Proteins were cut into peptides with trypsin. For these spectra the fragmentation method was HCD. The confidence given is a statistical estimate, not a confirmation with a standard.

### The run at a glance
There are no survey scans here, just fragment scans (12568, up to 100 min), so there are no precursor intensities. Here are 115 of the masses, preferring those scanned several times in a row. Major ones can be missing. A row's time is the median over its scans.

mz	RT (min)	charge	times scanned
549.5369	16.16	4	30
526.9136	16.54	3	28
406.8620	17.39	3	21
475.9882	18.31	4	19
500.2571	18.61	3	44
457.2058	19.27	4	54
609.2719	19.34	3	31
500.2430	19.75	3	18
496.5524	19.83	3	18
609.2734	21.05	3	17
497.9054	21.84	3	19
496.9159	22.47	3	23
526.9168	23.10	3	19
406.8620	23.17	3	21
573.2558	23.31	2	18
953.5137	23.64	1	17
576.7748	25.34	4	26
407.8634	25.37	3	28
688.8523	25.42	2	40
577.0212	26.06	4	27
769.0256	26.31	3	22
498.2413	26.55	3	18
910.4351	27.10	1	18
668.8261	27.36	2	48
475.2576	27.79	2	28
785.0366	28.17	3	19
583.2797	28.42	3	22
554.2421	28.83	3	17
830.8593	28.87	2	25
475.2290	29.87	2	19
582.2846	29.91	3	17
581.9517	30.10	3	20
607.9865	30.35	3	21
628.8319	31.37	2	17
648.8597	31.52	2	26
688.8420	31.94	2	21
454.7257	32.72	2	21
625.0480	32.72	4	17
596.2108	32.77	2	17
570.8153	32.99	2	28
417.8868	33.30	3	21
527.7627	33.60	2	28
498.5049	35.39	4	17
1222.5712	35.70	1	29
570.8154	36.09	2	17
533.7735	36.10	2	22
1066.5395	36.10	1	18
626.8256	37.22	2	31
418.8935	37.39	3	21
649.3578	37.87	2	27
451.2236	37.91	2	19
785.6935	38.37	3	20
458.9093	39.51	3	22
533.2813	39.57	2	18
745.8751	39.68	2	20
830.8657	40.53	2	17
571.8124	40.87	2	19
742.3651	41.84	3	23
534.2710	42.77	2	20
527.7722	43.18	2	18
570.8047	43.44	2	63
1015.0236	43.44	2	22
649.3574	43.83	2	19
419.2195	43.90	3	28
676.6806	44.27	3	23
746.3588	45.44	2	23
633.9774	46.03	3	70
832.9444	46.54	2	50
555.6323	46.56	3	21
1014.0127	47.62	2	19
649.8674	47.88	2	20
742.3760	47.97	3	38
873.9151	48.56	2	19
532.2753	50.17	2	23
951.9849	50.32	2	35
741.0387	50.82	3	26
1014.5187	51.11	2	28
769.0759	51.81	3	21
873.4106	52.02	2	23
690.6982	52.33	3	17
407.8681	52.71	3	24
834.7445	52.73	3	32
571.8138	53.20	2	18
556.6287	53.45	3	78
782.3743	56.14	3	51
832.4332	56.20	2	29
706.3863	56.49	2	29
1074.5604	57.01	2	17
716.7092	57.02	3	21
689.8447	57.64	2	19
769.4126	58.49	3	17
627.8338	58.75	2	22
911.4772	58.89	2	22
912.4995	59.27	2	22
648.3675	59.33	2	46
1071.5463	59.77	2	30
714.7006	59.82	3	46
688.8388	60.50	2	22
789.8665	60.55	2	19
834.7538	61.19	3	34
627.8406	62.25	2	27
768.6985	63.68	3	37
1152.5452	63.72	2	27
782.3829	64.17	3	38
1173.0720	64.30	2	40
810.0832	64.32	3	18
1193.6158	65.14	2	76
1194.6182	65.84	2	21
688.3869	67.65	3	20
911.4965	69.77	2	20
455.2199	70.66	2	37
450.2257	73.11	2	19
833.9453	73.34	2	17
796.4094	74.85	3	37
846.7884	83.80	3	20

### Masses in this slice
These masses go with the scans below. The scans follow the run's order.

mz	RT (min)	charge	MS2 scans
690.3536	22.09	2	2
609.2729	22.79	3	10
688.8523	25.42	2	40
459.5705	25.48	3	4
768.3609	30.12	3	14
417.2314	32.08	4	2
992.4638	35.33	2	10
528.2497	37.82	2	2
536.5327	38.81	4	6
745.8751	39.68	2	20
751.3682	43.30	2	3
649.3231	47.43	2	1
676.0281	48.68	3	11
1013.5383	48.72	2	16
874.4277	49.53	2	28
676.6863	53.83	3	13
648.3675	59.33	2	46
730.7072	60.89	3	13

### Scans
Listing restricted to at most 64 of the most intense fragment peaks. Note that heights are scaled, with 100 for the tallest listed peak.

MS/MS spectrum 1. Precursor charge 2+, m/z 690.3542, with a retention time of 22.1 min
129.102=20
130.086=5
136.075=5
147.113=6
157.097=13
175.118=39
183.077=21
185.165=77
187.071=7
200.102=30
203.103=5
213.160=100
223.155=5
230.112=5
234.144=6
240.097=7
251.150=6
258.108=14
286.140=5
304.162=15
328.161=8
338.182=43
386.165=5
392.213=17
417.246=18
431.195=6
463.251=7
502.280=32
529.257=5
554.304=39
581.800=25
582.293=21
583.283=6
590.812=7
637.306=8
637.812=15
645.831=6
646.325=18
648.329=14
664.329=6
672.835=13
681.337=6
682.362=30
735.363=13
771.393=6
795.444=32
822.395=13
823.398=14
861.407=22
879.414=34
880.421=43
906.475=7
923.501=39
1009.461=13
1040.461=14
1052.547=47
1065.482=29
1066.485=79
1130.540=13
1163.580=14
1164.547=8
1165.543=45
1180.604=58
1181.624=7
Ions assigned:
ion	m/z
y9	1180.604
y8	1052.547
y7	923.501
y1	175.118
y4	554.304
y6	795.444
y5	682.362
b2	200.102
y9-H2O 2+	581.800
b2-NH3	183.077
y9-NH3 2+	582.293
y3	417.246
y10-NH3 2+	646.325
y2	304.162
y9-NH3	1163.580
b3	328.161
y9 2+	590.812
y7-NH3	906.475
y10-H2O 2+	645.831
QQE internal	386.165
Candidate: AQQEQLQHLER
Conf.: 0.99

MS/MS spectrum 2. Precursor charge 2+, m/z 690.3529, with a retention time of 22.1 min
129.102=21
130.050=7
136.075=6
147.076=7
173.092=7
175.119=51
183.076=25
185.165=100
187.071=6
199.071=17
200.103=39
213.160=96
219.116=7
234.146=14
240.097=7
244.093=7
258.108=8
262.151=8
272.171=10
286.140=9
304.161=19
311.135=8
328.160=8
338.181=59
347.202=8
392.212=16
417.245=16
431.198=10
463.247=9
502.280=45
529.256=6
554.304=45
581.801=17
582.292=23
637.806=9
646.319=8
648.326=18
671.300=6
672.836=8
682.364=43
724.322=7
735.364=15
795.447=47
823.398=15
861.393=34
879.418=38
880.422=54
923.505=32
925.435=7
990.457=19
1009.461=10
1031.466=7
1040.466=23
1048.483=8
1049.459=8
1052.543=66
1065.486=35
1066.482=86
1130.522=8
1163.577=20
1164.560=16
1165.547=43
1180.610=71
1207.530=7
The same precursor as scan 1 and at about the same time. The peaks in common include that scan's y2, y3, y4, y5, y6, y7, y8 and y9.
Ions assigned:
ion	m/z
y9	1180.610
y8	1052.543
y1	175.119
y6	795.447
y4	554.304
y5	682.364
b2	200.103
y7	923.505
b2-NH3	183.076
y9-NH3 2+	582.292
y9-NH3	1163.577
y2	304.161
y9-H2O 2+	581.801
y3	417.245
b3	328.160
y10-NH3 2+	646.319
b3-NH3	311.135
Candidate: AQQEQLQHLER
Conf.: 0.99

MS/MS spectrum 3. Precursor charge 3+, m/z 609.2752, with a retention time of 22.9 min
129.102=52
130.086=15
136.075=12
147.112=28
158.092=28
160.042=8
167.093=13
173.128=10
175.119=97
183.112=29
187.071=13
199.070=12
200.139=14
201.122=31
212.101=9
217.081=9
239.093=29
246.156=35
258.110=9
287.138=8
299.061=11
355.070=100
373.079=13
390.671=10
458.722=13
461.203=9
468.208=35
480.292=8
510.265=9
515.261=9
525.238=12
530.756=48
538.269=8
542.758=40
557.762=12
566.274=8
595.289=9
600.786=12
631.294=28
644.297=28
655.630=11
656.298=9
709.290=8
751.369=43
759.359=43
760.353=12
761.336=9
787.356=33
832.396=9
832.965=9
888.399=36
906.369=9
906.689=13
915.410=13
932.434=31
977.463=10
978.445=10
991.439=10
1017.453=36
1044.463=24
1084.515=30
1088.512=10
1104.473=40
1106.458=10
Ions assigned: no ion series assigned
Candidate: no peptide assigned

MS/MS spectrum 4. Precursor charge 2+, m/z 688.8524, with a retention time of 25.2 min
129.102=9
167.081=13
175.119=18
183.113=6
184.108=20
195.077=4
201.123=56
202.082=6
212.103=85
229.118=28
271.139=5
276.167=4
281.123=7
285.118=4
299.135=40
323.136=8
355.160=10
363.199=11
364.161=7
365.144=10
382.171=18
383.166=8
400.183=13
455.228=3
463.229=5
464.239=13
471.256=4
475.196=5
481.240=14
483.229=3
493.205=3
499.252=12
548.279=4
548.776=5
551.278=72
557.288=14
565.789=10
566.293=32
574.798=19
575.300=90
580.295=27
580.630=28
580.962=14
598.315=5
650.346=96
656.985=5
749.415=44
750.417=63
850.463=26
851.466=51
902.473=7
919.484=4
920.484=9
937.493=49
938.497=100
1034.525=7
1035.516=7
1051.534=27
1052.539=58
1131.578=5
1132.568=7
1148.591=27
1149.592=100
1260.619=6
Ions assigned:
ion	m/z
y6	650.346
y5	551.278
a2	201.123
y9	937.493
y7	749.415
PNS internal	299.135
b2	229.118
y11	1148.591
y10	1051.534
y8	850.463
y11 2+	574.798
y1	175.119
PNST internal	400.183
PNSTV internal	499.252
y3	363.199
y11-H2O 2+	565.789
PNS-H2O internal	281.123
PNSTVV internal	598.315
y2	276.167
y9-H2O	919.484
Candidate: VEPNSTVVSTSTR
Conf.: 0.99

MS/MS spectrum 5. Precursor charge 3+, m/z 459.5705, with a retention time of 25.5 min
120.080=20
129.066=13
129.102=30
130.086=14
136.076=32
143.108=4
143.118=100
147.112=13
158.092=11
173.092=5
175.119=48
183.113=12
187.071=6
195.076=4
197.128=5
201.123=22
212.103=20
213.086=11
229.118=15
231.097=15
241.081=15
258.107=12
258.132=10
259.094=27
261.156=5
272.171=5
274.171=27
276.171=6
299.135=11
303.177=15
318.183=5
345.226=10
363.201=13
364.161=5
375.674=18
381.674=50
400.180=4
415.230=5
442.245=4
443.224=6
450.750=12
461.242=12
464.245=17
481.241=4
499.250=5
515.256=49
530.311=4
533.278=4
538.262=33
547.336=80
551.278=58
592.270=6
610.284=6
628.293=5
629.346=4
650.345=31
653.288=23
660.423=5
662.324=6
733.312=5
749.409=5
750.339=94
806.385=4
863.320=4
Same neutral mass as scan 4, in a different charge state and at about the same time. Recurring here: that scan's b2, y1, y3, y5, y6 and y7.
Ions assigned:
ion	m/z
y5	551.278
y1	175.119
y6	650.345
a2	201.123
y4	464.245
b2	229.118
y3	363.201
y1-NH3	158.092
PNS internal	299.135
b6-H2O	610.284
b6	628.293
y7	749.409
PNSTV internal	499.250
PNST internal	400.180
Candidate: VEPNSTVVSTSTR
Conf.: 0.99

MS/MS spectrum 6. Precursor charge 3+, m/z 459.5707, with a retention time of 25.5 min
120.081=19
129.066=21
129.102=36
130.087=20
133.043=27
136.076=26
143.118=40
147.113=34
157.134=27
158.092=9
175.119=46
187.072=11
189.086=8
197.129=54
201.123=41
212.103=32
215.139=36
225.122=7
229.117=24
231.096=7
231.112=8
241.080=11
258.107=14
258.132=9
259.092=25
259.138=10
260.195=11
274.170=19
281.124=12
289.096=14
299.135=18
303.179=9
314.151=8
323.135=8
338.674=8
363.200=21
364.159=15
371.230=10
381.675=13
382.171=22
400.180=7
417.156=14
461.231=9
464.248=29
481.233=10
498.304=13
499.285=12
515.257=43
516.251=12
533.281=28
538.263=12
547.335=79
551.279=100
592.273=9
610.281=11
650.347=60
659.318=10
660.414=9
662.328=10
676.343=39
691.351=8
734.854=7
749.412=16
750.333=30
Same neutral mass as scan 4, in a different charge state and at about the same time. Recurring here: that scan's b2, y1, y3, y5, y6 and y7.
Ions assigned:
ion	m/z
y5	551.279
y6	650.347
y1	175.119
a2	201.123
y4	464.248
b2	229.117
y3	363.200
PNS internal	299.135
y7	749.412
PNS-H2O internal	281.124
b6-H2O	610.281
y2-NH3	259.138
y1-NH3	158.092
PNST internal	400.180
Candidate: VEPNSTVVSTSTR
Conf.: 0.99

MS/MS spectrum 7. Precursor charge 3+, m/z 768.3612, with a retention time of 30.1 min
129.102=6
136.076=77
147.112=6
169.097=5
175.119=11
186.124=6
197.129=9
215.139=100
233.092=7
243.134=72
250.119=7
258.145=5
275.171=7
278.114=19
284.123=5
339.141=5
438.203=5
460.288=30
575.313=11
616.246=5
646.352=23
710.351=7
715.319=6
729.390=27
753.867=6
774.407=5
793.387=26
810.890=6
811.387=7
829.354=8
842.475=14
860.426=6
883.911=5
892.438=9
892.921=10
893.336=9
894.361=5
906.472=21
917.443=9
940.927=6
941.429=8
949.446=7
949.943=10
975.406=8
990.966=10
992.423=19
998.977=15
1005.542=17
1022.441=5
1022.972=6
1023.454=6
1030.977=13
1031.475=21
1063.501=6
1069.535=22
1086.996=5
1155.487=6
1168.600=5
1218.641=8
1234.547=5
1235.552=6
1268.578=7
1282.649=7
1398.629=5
Ions assigned:
ion	m/z
a2	215.139
Y immonium	136.076
b2	243.134
y3	460.288
y6-CH4SO	729.390
y6	793.387
y5	646.352
y8	1069.535
y7	906.472
y16 2+ isotope	1031.475
YN internal	278.114
y16-CH4SO 2+	998.977
y7-CH4SO	842.475
y16 2+	1030.977
y4	575.313
y15 2+ isotope	949.943
y15-CH4SO 2+	917.443
y15-NH3 2+ isotope	941.429
y10-CH4SO	1218.641
YN-CO internal	250.119
y15 2+	949.446
y2	275.171
y13 2+ isotope	811.387
y10	1282.649
y11 2+	710.351
y13 2+	810.890
y1	147.112
y15-NH3 2+	940.927
y1-H2O	129.102
b10 isotope	1235.552
y12 2+	753.867
y17-NH3 2+	1086.996
y14-NH3 2+	883.911
b10	1234.547
NSH internal	339.141
y9	1168.600
y2-NH3	258.145
Candidate: LEYNYNSHNVYIM[Oxidation]ADK[Carbamidomethyl]QK
Conf.: 0.90

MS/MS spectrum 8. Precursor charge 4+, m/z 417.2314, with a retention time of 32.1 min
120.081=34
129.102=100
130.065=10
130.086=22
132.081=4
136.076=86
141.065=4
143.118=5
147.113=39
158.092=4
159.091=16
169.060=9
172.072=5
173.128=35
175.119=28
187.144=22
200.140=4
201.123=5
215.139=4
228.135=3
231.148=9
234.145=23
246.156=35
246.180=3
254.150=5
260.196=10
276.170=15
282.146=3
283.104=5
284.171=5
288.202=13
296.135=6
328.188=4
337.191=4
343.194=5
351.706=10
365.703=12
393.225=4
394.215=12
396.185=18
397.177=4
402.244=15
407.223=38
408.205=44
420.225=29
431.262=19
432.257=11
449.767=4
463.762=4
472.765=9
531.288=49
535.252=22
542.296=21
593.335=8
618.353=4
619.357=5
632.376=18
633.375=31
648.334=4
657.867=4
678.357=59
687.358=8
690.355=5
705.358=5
Ions assigned:
ion	m/z
y1-H2O	129.102
Y immonium	136.076
y1	147.113
b8-H2O 2+	407.223
y1-NH3	130.086
y5-NH3	542.296
y4	431.262
b7 2+	365.703
y2	260.196
b9 2+	472.765
b6	593.335
b3	296.135
y6-NH3	705.358
b9-H2O 2+	463.762
b2-H2O	141.065
Candidate: TGHALLHTLYQGNLK
Conf.: 0.99

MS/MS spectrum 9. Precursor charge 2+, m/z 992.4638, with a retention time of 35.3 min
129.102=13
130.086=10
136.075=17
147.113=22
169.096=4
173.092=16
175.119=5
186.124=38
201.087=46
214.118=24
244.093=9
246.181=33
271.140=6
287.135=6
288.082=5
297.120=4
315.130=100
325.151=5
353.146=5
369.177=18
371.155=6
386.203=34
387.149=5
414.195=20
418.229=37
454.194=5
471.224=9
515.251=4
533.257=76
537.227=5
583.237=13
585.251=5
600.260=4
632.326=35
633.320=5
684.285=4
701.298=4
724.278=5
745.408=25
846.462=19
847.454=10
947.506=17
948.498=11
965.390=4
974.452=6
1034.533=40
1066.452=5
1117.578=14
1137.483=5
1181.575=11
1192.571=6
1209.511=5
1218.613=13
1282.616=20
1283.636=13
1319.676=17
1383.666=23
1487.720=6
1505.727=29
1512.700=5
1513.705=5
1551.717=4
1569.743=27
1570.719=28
Ions assigned:
ion	m/z
b3	315.130
b2	201.087
a4	386.203
y15	1570.719
y1	147.113
b4	414.195
a2	173.092
b6-NH3	583.237
y12	1283.636
y1-H2O	129.102
y9	948.498
y1-NH3	130.086
y8	847.454
b5	471.224
NVG internal	271.140
a3	287.135
y6	633.320
y14	1513.705
b11	1137.483
b5-NH3	454.194
b7-NH3	684.285
b6	600.260
b3-H2O	297.120
b7	701.298
Candidate: AENVGETTM[Oxidation]STTLVNGDTK
Conf.: 0.99

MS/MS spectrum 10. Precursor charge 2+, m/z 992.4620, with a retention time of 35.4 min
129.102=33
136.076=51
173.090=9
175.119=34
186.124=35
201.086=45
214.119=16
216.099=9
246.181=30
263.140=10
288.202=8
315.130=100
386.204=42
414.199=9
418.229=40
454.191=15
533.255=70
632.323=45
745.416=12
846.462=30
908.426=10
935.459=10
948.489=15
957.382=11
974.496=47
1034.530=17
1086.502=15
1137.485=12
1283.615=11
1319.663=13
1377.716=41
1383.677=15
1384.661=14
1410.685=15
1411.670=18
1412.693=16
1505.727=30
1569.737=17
The same precursor as scan 9 and at about the same time. Recurring here: scan 9's b2, b3, b4, b11, y9 and y12.
Ions assigned:
ion	m/z
b3	315.130
b2	201.086
a4	386.204
y1-H2O	129.102
y9	948.489
b5-NH3	454.191
y13	1384.661
b11	1137.485
y12	1283.615
b4	414.199
a2	173.090
Candidate: AENVGETTM[Oxidation]STTLVNGDTK
Conf.: 0.90

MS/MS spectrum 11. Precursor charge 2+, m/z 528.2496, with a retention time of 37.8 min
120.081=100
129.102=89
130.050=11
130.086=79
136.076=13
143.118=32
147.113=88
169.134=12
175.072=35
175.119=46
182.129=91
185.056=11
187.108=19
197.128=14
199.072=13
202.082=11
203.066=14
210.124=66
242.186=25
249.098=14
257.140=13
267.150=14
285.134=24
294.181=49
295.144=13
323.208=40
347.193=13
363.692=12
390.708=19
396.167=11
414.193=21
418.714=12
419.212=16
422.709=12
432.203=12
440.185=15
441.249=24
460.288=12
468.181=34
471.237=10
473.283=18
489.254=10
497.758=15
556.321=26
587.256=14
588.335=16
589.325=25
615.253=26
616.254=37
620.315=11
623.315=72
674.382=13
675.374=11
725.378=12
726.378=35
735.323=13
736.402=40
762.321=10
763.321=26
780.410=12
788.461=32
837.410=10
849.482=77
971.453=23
Ions assigned:
ion	m/z
F immonium	120.081
y1-H2O	129.102
y1	147.113
y1-NH3	130.086
y2	294.181
a2	175.072
b4	468.181
b5	615.253
y3	441.249
b2	203.066
a5	587.256
y5	725.378
HFF internal	432.203
b2-H2O	185.056
b6	762.321
Candidate: DSQHFFFK
Conf.: 0.99

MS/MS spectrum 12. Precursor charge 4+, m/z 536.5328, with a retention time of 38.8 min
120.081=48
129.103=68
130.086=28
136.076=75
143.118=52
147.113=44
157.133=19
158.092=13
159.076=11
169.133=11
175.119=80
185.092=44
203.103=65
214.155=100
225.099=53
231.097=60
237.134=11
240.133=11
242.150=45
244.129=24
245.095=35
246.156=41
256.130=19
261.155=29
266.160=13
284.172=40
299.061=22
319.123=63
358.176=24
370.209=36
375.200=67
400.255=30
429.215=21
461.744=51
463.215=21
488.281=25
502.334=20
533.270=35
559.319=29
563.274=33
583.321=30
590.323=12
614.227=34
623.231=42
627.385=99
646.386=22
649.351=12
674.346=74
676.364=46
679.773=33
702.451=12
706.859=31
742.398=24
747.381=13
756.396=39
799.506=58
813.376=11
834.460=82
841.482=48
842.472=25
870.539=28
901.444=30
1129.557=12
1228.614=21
Ions assigned:
ion	m/z
a2	214.155
Y immonium	136.076
y1-H2O	129.103
b2	242.150
y1	147.113
y2	284.172
y13 2+	756.396
b3	370.209
b4	533.270
y12 2+	706.859
y10-H2O 2+	583.321
y1-NH3	130.086
y2-H2O	266.160
y13-H2O 2+	747.381
y11 2+	649.351
Candidate: [Carbamidomethyl]-ALQYVVDNDRDSLTIVHK
Conf.: 0.40

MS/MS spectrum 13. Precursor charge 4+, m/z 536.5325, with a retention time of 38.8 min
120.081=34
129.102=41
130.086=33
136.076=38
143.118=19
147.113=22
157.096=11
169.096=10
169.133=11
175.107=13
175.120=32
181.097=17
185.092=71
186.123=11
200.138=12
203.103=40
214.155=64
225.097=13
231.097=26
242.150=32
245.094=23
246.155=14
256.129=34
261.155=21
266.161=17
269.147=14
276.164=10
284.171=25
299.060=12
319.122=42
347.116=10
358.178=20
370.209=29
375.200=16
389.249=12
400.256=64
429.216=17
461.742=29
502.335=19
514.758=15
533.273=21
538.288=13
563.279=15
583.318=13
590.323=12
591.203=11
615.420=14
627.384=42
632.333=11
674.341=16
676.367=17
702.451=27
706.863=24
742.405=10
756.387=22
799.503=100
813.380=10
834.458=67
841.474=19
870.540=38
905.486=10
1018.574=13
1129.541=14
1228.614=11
Ions assigned:
ion	m/z
a2	214.155
y1-H2O	129.102
Y immonium	136.076
y1-NH3	130.086
b2	242.150
b3	370.209
y2	284.171
y12 2+	706.863
y13 2+	756.387
y1	147.113
b4	533.273
y2-H2O	266.161
y10-H2O 2+	583.318
b5	632.333
Candidate: [Carbamidomethyl]-ALQYVVDNDRDSLTIVHK
Conf.: 0.40

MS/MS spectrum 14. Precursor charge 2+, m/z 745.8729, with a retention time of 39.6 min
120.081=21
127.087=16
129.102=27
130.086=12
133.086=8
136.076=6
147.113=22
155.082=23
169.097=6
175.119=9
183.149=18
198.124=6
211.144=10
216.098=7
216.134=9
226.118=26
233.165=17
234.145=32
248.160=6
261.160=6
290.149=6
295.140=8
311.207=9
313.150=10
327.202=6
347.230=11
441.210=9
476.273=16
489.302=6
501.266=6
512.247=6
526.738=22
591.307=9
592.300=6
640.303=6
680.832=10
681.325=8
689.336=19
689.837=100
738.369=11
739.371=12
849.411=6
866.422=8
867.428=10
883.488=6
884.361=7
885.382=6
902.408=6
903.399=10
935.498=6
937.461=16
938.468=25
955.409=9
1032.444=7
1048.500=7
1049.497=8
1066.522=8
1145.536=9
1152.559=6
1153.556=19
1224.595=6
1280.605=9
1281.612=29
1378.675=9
Ions assigned:
ion	m/z
y2	234.145
y1-H2O	129.102
PGA internal	226.118
y1	147.113
F immonium	120.081
y13 2+	689.336
a2	183.149
y8	937.461
y4	476.273
y1-NH3	130.086
y6	738.369
y3	347.230
PGAS internal	313.150
b2	211.144
y13-NH3 2+	680.832
PGASQ internal	441.210
y12	1280.605
y5	591.307
y2-H2O	216.134
y7	866.422
y9-NH3 isotope	1049.497
GAS internal	216.098
y9-NH3	1048.500
y10	1152.559
y7-NH3	849.411
PGASQA internal	512.247
Candidate: IPGASQAQFDELSK
Conf.: 0.99

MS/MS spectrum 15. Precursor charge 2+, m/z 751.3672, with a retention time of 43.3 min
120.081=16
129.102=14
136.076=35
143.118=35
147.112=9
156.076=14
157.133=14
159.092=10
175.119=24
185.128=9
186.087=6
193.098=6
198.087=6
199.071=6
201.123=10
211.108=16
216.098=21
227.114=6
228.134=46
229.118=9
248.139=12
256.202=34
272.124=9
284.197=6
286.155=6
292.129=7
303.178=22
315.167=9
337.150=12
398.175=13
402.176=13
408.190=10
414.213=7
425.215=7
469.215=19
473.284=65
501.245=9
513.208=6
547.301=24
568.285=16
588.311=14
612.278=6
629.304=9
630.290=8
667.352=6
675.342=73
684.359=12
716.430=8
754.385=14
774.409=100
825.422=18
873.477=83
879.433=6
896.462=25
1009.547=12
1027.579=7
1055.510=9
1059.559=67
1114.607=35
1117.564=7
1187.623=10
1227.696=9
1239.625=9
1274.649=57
Ions assigned:
ion	m/z
Y immonium	136.076
y10	896.462
y5	469.215
y9	825.422
y6	568.285
y1	156.076
y8	754.385
y4	398.175
y11	1009.547
y10-NH3	879.433
y2	227.114
y7	667.352
Candidate: GSGYQLAASVVAGNAH
Conf.: 0.90
Likely also present: VQSQWVVSDGQLR, charge 2, m/z 751.39; its peaks: y1 175.119, b2 228.134, b3 315.167, y4 473.284, y5 588.311, b5 629.304, y6 675.342, y7 774.409, y8 873.477, y9 1059.559, y10 1187.623, y11 1274.649

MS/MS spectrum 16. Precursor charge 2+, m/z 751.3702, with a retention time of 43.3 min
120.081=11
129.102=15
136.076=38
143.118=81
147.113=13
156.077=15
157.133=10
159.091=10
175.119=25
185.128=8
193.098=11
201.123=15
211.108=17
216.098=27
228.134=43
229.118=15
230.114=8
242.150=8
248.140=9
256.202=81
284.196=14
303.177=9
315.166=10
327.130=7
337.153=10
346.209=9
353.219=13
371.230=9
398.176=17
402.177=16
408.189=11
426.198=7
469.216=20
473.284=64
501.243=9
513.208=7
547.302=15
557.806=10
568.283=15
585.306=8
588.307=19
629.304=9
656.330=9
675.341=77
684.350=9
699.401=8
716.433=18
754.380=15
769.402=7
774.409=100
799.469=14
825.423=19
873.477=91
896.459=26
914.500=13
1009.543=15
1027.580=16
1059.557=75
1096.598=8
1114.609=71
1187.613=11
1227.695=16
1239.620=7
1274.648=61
Same precursor as scan 15 and at about the same time. The peaks in common include scan 15's y1, y4, y5, y6, y8, y9, y10 and y11.
Ions assigned:
ion	m/z
Y immonium	136.076
y10	896.459
y5	469.216
y9	825.423
y4	398.176
y11	1009.543
y8	754.380
y1	156.077
y6	568.283
Candidate: GSGYQLAASVVAGNAH
Conf.: 0.90
Likely also present: VQSQWVVSDGQLR, charge 2, m/z 751.39; its peaks: y1 175.119, b2 228.134, b3 315.166, y4 473.284, y5 588.307, b5 629.304, y6 675.341, y7 774.409, y8 873.477, y9 1059.557, y10 1187.613, y11 1274.648

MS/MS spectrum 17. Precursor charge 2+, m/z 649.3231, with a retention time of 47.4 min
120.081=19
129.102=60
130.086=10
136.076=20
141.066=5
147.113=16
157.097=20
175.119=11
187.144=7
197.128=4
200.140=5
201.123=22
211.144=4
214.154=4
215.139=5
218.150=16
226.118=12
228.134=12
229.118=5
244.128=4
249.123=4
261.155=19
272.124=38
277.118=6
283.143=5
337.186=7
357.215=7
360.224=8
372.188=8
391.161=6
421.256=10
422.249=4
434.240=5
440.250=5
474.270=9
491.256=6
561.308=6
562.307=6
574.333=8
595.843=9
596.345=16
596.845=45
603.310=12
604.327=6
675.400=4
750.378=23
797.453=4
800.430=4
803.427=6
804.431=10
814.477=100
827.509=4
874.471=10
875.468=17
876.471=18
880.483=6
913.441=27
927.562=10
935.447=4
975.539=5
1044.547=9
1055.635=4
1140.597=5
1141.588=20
Ions assigned:
ion	m/z
a2	129.102
b3	272.124
y8	913.441
y7	750.378
b2	157.097
Y immonium	136.076
F immonium	120.081
y3	261.155
y1	147.113
y6	603.310
y1-NH3	130.086
y5	474.270
y4	360.224
FEN internal	391.161
a3	244.128
Candidate: GVDIYFENVGGK
Conf.: 0.99

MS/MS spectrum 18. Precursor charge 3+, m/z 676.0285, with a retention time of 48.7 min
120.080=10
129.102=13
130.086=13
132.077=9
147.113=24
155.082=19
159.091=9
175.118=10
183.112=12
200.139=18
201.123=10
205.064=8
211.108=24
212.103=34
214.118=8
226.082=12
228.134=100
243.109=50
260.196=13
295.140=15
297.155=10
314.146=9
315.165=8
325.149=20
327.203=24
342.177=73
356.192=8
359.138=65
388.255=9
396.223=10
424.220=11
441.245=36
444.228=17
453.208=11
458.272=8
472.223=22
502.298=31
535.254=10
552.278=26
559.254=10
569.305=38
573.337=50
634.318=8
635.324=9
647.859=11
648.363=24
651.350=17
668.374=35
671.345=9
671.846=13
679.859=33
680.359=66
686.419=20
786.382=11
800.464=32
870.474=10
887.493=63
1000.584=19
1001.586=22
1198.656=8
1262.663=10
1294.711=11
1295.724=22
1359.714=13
Ions assigned:
ion	m/z
b2	228.134
QVN internal	342.177
PGGM[Oxidation] internal	359.138
y8	887.493
NQ internal	243.109
y5	573.337
b5	569.305
b4	441.245
b6	668.374
PGG internal	212.103
y13 2+	679.859
y7	800.464
y4	502.298
b5-NH3	552.278
b2-NH3	211.108
b3	327.203
y1	147.113
PGGM[Oxidation]I internal	472.223
y9 isotope	1001.586
y6	686.419
PG internal	155.082
y9	1000.584
a2	200.139
b6-NH3	651.350
y1-H2O	129.102
y13-NH3 2+ isotope	671.846
y1-NH3	130.086
y2	260.196
IS-H2O internal	183.112
b4-NH3	424.220
y13-CH4SO 2+	647.859
y13-CH4SO	1294.711
PGGM[Oxidation]IS internal	559.254
ISN-H2O internal	297.155
IS internal	201.123
y8-NH3	870.474
y13-NH3 2+	671.345
ANQ internal	314.146
y3	388.255
ISN internal	315.165
VN internal	214.118
GM[Oxidation] internal	205.064
NQL internal	356.192
Candidate: VQVNQVPGGM[Oxidation]ISNLANQLK
Conf.: 0.95
Runners-up: VQVNQVP[Oxidation]GGMISNLANQLK, probability 0.05

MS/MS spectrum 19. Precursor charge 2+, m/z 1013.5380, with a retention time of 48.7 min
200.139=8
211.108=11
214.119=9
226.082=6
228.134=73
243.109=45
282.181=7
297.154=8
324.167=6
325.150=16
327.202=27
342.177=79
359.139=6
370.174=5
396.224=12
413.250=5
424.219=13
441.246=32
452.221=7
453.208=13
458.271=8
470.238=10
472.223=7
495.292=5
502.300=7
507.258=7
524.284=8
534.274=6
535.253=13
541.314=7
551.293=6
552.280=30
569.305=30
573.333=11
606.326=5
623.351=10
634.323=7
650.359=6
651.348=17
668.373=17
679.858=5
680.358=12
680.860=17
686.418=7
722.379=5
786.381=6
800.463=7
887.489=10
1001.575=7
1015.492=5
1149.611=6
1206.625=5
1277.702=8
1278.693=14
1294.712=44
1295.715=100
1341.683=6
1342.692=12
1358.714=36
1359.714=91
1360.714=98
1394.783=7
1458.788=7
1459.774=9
The same neutral mass as scan 18, in a different charge state and at about the same time. The peaks in common include scan 18's b5, b6, y4, y5, y6, y7, y8 and y13 2+.
Ions assigned:
ion	m/z
QVN internal	342.177
b2	228.134
y13-CH4SO	1294.712
y13	1358.714
b4	441.246
b5-NH3	552.280
b5	569.305
b3	327.202
b6	668.373
b6-NH3	651.348
b4-NH3	424.219
y5	573.333
b2-NH3	211.108
y8	887.489
QVNQ internal	470.238
a2	200.139
y4	502.300
y6	686.418
PGGM[Oxidation]I internal	472.223
y7	800.463
b5-H2O	551.293
PGGM[Oxidation] internal	359.139
b6-H2O	650.359
y13-NH3	1341.683
a4	413.250
y13 2+	679.858
Candidate: VQVNQVPGGM[Oxidation]ISNLANQLK
Conf.: 0.95

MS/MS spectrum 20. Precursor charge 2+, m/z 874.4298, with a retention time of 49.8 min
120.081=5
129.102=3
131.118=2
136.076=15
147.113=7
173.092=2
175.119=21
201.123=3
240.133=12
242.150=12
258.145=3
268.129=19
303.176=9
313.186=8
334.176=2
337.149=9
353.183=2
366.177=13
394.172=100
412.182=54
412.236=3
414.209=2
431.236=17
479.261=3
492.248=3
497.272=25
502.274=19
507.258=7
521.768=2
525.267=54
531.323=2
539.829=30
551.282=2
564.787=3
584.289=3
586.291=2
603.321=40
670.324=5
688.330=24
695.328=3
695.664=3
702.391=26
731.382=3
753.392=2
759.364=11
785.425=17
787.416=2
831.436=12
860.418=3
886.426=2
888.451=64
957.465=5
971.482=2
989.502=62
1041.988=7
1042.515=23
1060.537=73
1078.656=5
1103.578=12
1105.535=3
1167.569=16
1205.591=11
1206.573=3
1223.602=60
Ions assigned:
ion	m/z
b5-H2O	394.172
y10	1060.537
y8	888.451
y9	989.502
y11	1223.602
b5	412.182
b6	525.267
a6	497.272
b7	688.330
y1	175.119
b3	268.129
y4	502.274
y3	431.236
Y immonium	136.076
a3	240.133
y11-H2O	1205.591
b8	759.364
b4-H2O	337.149
y2	303.176
b6-H2O	507.258
b7-H2O	670.324
SGL internal	258.145
b9	860.418
y11-NH3	1206.573
AT internal	173.092
y9-H2O	971.482
y3-NH3	414.209
y10-H2O 2+	521.768
GLY internal	334.176
Candidate: [Gln->pyro-Glu]-QGVSGLYATAEVSAQQR
Conf.: 0.99

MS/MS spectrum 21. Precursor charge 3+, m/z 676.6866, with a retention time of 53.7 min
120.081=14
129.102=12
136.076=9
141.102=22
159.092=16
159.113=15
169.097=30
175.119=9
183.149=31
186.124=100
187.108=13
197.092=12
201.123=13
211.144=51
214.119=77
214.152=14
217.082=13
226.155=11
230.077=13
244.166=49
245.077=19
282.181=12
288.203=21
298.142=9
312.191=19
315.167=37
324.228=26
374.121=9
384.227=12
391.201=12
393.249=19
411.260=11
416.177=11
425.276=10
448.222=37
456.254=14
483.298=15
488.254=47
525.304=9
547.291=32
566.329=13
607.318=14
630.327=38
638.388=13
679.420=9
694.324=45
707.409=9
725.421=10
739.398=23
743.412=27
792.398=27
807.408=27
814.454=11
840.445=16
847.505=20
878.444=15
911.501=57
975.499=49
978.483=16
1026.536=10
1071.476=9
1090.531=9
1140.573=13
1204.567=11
Ions assigned:
ion	m/z
a2	186.124
b2	214.119
y9-CH4SO	911.501
PI internal	211.144
y9	975.499
y2	244.166
y9 2+	488.254
y6	694.324
y6-CH4SO	630.327
b3	315.167
y4	448.222
y5	547.291
PI-CO internal	183.149
PA internal	169.097
y7-CH4SO	743.412
y7	807.408
PIL internal	324.228
PA-CO internal	141.102
TPI internal	312.191
y8	878.444
SV-CO internal	159.113
y9-CH4SO 2+	456.254
VT internal	201.123
y11-CH4SO	1140.573
SV internal	187.108
b6	638.388
ND internal	230.077
b2-NH3	197.092
y3	391.201
y1-H2O	129.102
PAL internal	282.181
y4-CH4SO	384.227
y8-CH4SO	814.454
y11	1204.567
y2-H2O	226.155
SVND internal	416.177
VTPI internal	411.260
TPIL internal	425.276
y10-CH4SO	1026.536
b7	725.421
b3-NH3	298.142
b7-H2O	707.409
y10	1090.531
b5	525.304
Candidate: NVTPILSVNDPALM[Oxidation]VGM[Oxidation]PK
Conf.: 0.99

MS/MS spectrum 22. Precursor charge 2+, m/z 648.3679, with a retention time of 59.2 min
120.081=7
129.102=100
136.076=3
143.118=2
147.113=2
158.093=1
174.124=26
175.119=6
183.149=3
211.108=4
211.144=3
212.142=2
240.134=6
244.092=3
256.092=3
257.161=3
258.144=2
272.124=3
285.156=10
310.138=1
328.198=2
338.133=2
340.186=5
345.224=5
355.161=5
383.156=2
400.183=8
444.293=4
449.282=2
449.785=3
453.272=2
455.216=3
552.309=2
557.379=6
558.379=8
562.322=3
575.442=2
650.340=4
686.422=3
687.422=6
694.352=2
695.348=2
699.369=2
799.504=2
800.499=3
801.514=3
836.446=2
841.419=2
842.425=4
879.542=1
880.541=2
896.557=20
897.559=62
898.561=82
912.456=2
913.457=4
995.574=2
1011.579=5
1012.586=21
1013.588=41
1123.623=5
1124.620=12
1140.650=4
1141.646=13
Ions assigned:
ion	m/z
a1	129.102
y8	896.557
b2	285.156
b3	400.183
y1	175.119
y5	557.379
PLE internal	340.186
y9	1011.579
y3	345.224
y4	444.293
a2	257.161
y6	686.422
DPLE internal	455.216
PLEI internal	453.272
b3-NH3	383.156
y7	799.504
y3-NH3	328.198
y1-NH3	158.093
Candidate: [Carbamidomethyl]-VQDPLEIVGLR
Conf.: 0.75

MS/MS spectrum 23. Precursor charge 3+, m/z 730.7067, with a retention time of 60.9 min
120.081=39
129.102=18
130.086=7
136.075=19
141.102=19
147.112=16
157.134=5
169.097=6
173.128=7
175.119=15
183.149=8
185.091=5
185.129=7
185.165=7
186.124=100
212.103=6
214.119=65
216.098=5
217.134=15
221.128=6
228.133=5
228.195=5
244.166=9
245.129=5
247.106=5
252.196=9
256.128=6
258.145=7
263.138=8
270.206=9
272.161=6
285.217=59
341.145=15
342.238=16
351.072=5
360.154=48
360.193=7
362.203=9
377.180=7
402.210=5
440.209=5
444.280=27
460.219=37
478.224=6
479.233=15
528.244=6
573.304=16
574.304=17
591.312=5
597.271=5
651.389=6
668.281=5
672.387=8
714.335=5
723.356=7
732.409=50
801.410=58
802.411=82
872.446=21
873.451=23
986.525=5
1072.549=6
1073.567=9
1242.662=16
Ions assigned:
ion	m/z
a2	186.124
b2	214.119
y7	801.410
PFD internal	360.154
F immonium	120.081
b4-H2O	460.219
y8	872.446
Y immonium	136.075
y1-H2O	129.102
y1	147.112
b5-H2O	573.304
PNE internal	341.145
y3	362.203
b3	377.180
y2-NH3	258.145
y1-NH3	130.086
y10	1072.549
ASL internal	272.161
b4	478.224
PFDPA internal	528.244
PAS internal	256.128
b5	591.312
Candidate: [Carbamidomethyl]-GVYTIPFDPASLAPNEVSQK
Conf.: 0.40

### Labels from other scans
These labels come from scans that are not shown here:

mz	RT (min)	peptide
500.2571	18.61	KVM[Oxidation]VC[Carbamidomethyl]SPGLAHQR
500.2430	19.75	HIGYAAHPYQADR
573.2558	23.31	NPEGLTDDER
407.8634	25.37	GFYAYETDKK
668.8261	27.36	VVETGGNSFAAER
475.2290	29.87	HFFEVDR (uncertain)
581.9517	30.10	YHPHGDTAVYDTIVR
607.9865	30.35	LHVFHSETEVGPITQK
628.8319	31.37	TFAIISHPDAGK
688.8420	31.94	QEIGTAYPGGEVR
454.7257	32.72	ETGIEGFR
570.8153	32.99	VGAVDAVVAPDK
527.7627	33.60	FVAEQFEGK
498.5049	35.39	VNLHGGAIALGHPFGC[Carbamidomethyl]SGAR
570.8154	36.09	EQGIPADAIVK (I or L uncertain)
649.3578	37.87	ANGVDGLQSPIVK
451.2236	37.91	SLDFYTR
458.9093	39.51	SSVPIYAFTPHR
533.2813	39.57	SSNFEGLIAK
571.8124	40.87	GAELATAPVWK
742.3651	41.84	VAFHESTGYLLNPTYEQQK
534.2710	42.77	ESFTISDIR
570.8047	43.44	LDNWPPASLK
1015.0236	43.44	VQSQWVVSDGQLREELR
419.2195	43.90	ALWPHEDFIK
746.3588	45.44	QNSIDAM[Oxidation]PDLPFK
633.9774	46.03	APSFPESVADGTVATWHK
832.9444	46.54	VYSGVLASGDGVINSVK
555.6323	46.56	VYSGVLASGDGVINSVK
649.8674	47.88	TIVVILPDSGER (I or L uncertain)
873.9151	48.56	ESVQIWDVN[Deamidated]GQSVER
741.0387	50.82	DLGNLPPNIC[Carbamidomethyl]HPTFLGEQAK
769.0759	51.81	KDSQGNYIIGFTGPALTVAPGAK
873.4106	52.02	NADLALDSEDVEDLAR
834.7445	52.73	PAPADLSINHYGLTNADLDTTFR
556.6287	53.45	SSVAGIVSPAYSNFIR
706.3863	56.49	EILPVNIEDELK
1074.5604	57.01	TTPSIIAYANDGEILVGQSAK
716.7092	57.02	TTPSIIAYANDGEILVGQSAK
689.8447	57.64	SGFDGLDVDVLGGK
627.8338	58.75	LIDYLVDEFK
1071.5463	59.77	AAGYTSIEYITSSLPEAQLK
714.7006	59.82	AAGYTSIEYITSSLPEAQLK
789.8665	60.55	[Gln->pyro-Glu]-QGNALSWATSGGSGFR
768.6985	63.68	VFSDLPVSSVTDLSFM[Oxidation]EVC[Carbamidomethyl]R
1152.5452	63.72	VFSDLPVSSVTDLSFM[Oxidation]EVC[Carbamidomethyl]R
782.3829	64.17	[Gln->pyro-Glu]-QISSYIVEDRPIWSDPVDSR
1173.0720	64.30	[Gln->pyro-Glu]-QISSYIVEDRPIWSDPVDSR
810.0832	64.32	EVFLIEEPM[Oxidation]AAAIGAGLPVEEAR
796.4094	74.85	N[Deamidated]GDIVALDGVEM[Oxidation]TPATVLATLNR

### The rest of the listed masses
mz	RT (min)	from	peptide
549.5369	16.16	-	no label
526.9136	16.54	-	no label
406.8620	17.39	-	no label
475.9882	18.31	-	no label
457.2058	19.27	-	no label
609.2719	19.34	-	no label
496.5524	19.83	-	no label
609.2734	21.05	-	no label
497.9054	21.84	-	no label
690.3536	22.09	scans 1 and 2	AQQEQLQHLER
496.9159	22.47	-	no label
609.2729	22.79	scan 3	no label
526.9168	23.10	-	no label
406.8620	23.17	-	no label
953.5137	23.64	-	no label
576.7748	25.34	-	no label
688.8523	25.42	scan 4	VEPNSTVVSTSTR
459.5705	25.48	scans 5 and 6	VEPNSTVVSTSTR
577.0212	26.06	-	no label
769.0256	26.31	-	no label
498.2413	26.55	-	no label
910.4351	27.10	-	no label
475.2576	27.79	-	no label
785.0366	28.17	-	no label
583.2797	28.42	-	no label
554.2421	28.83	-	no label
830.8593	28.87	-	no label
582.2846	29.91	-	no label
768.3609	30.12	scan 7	LEYNYNSHNVYIM[Oxidation]ADK[Carbamidomethyl]QK
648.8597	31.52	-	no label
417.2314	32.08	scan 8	TGHALLHTLYQGNLK
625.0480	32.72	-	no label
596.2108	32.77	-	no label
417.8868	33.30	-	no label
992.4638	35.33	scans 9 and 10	AENVGETTM[Oxidation]STTLVNGDTK
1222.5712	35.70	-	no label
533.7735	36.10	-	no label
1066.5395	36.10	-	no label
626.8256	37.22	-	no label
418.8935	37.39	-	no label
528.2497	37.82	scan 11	DSQHFFFK
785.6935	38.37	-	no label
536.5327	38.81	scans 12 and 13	[Carbamidomethyl]-ALQYVVDNDRDSLTIVHK (only a guess)
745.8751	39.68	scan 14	IPGASQAQFDELSK
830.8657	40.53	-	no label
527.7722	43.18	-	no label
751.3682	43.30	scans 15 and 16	GSGYQLAASVVAGNAH
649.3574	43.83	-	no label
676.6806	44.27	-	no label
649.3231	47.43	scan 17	GVDIYFENVGGK
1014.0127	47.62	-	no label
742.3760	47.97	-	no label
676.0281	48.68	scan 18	VQVNQVPGGM[Oxidation]ISNLANQLK (site uncertain)
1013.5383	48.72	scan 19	VQVNQVPGGM[Oxidation]ISNLANQLK
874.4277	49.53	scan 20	[Gln->pyro-Glu]-QGVSGLYATAEVSAQQR
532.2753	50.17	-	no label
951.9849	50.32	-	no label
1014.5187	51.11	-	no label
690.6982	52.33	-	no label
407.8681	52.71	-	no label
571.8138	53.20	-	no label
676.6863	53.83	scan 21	NVTPILSVNDPALM[Oxidation]VGM[Oxidation]PK
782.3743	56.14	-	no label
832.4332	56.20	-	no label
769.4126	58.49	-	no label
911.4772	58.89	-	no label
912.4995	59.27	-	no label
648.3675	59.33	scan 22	[Carbamidomethyl]-VQDPLEIVGLR (uncertain)
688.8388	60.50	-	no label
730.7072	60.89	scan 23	[Carbamidomethyl]-GVYTIPFDPASLAPNEVSQK (only a guess)
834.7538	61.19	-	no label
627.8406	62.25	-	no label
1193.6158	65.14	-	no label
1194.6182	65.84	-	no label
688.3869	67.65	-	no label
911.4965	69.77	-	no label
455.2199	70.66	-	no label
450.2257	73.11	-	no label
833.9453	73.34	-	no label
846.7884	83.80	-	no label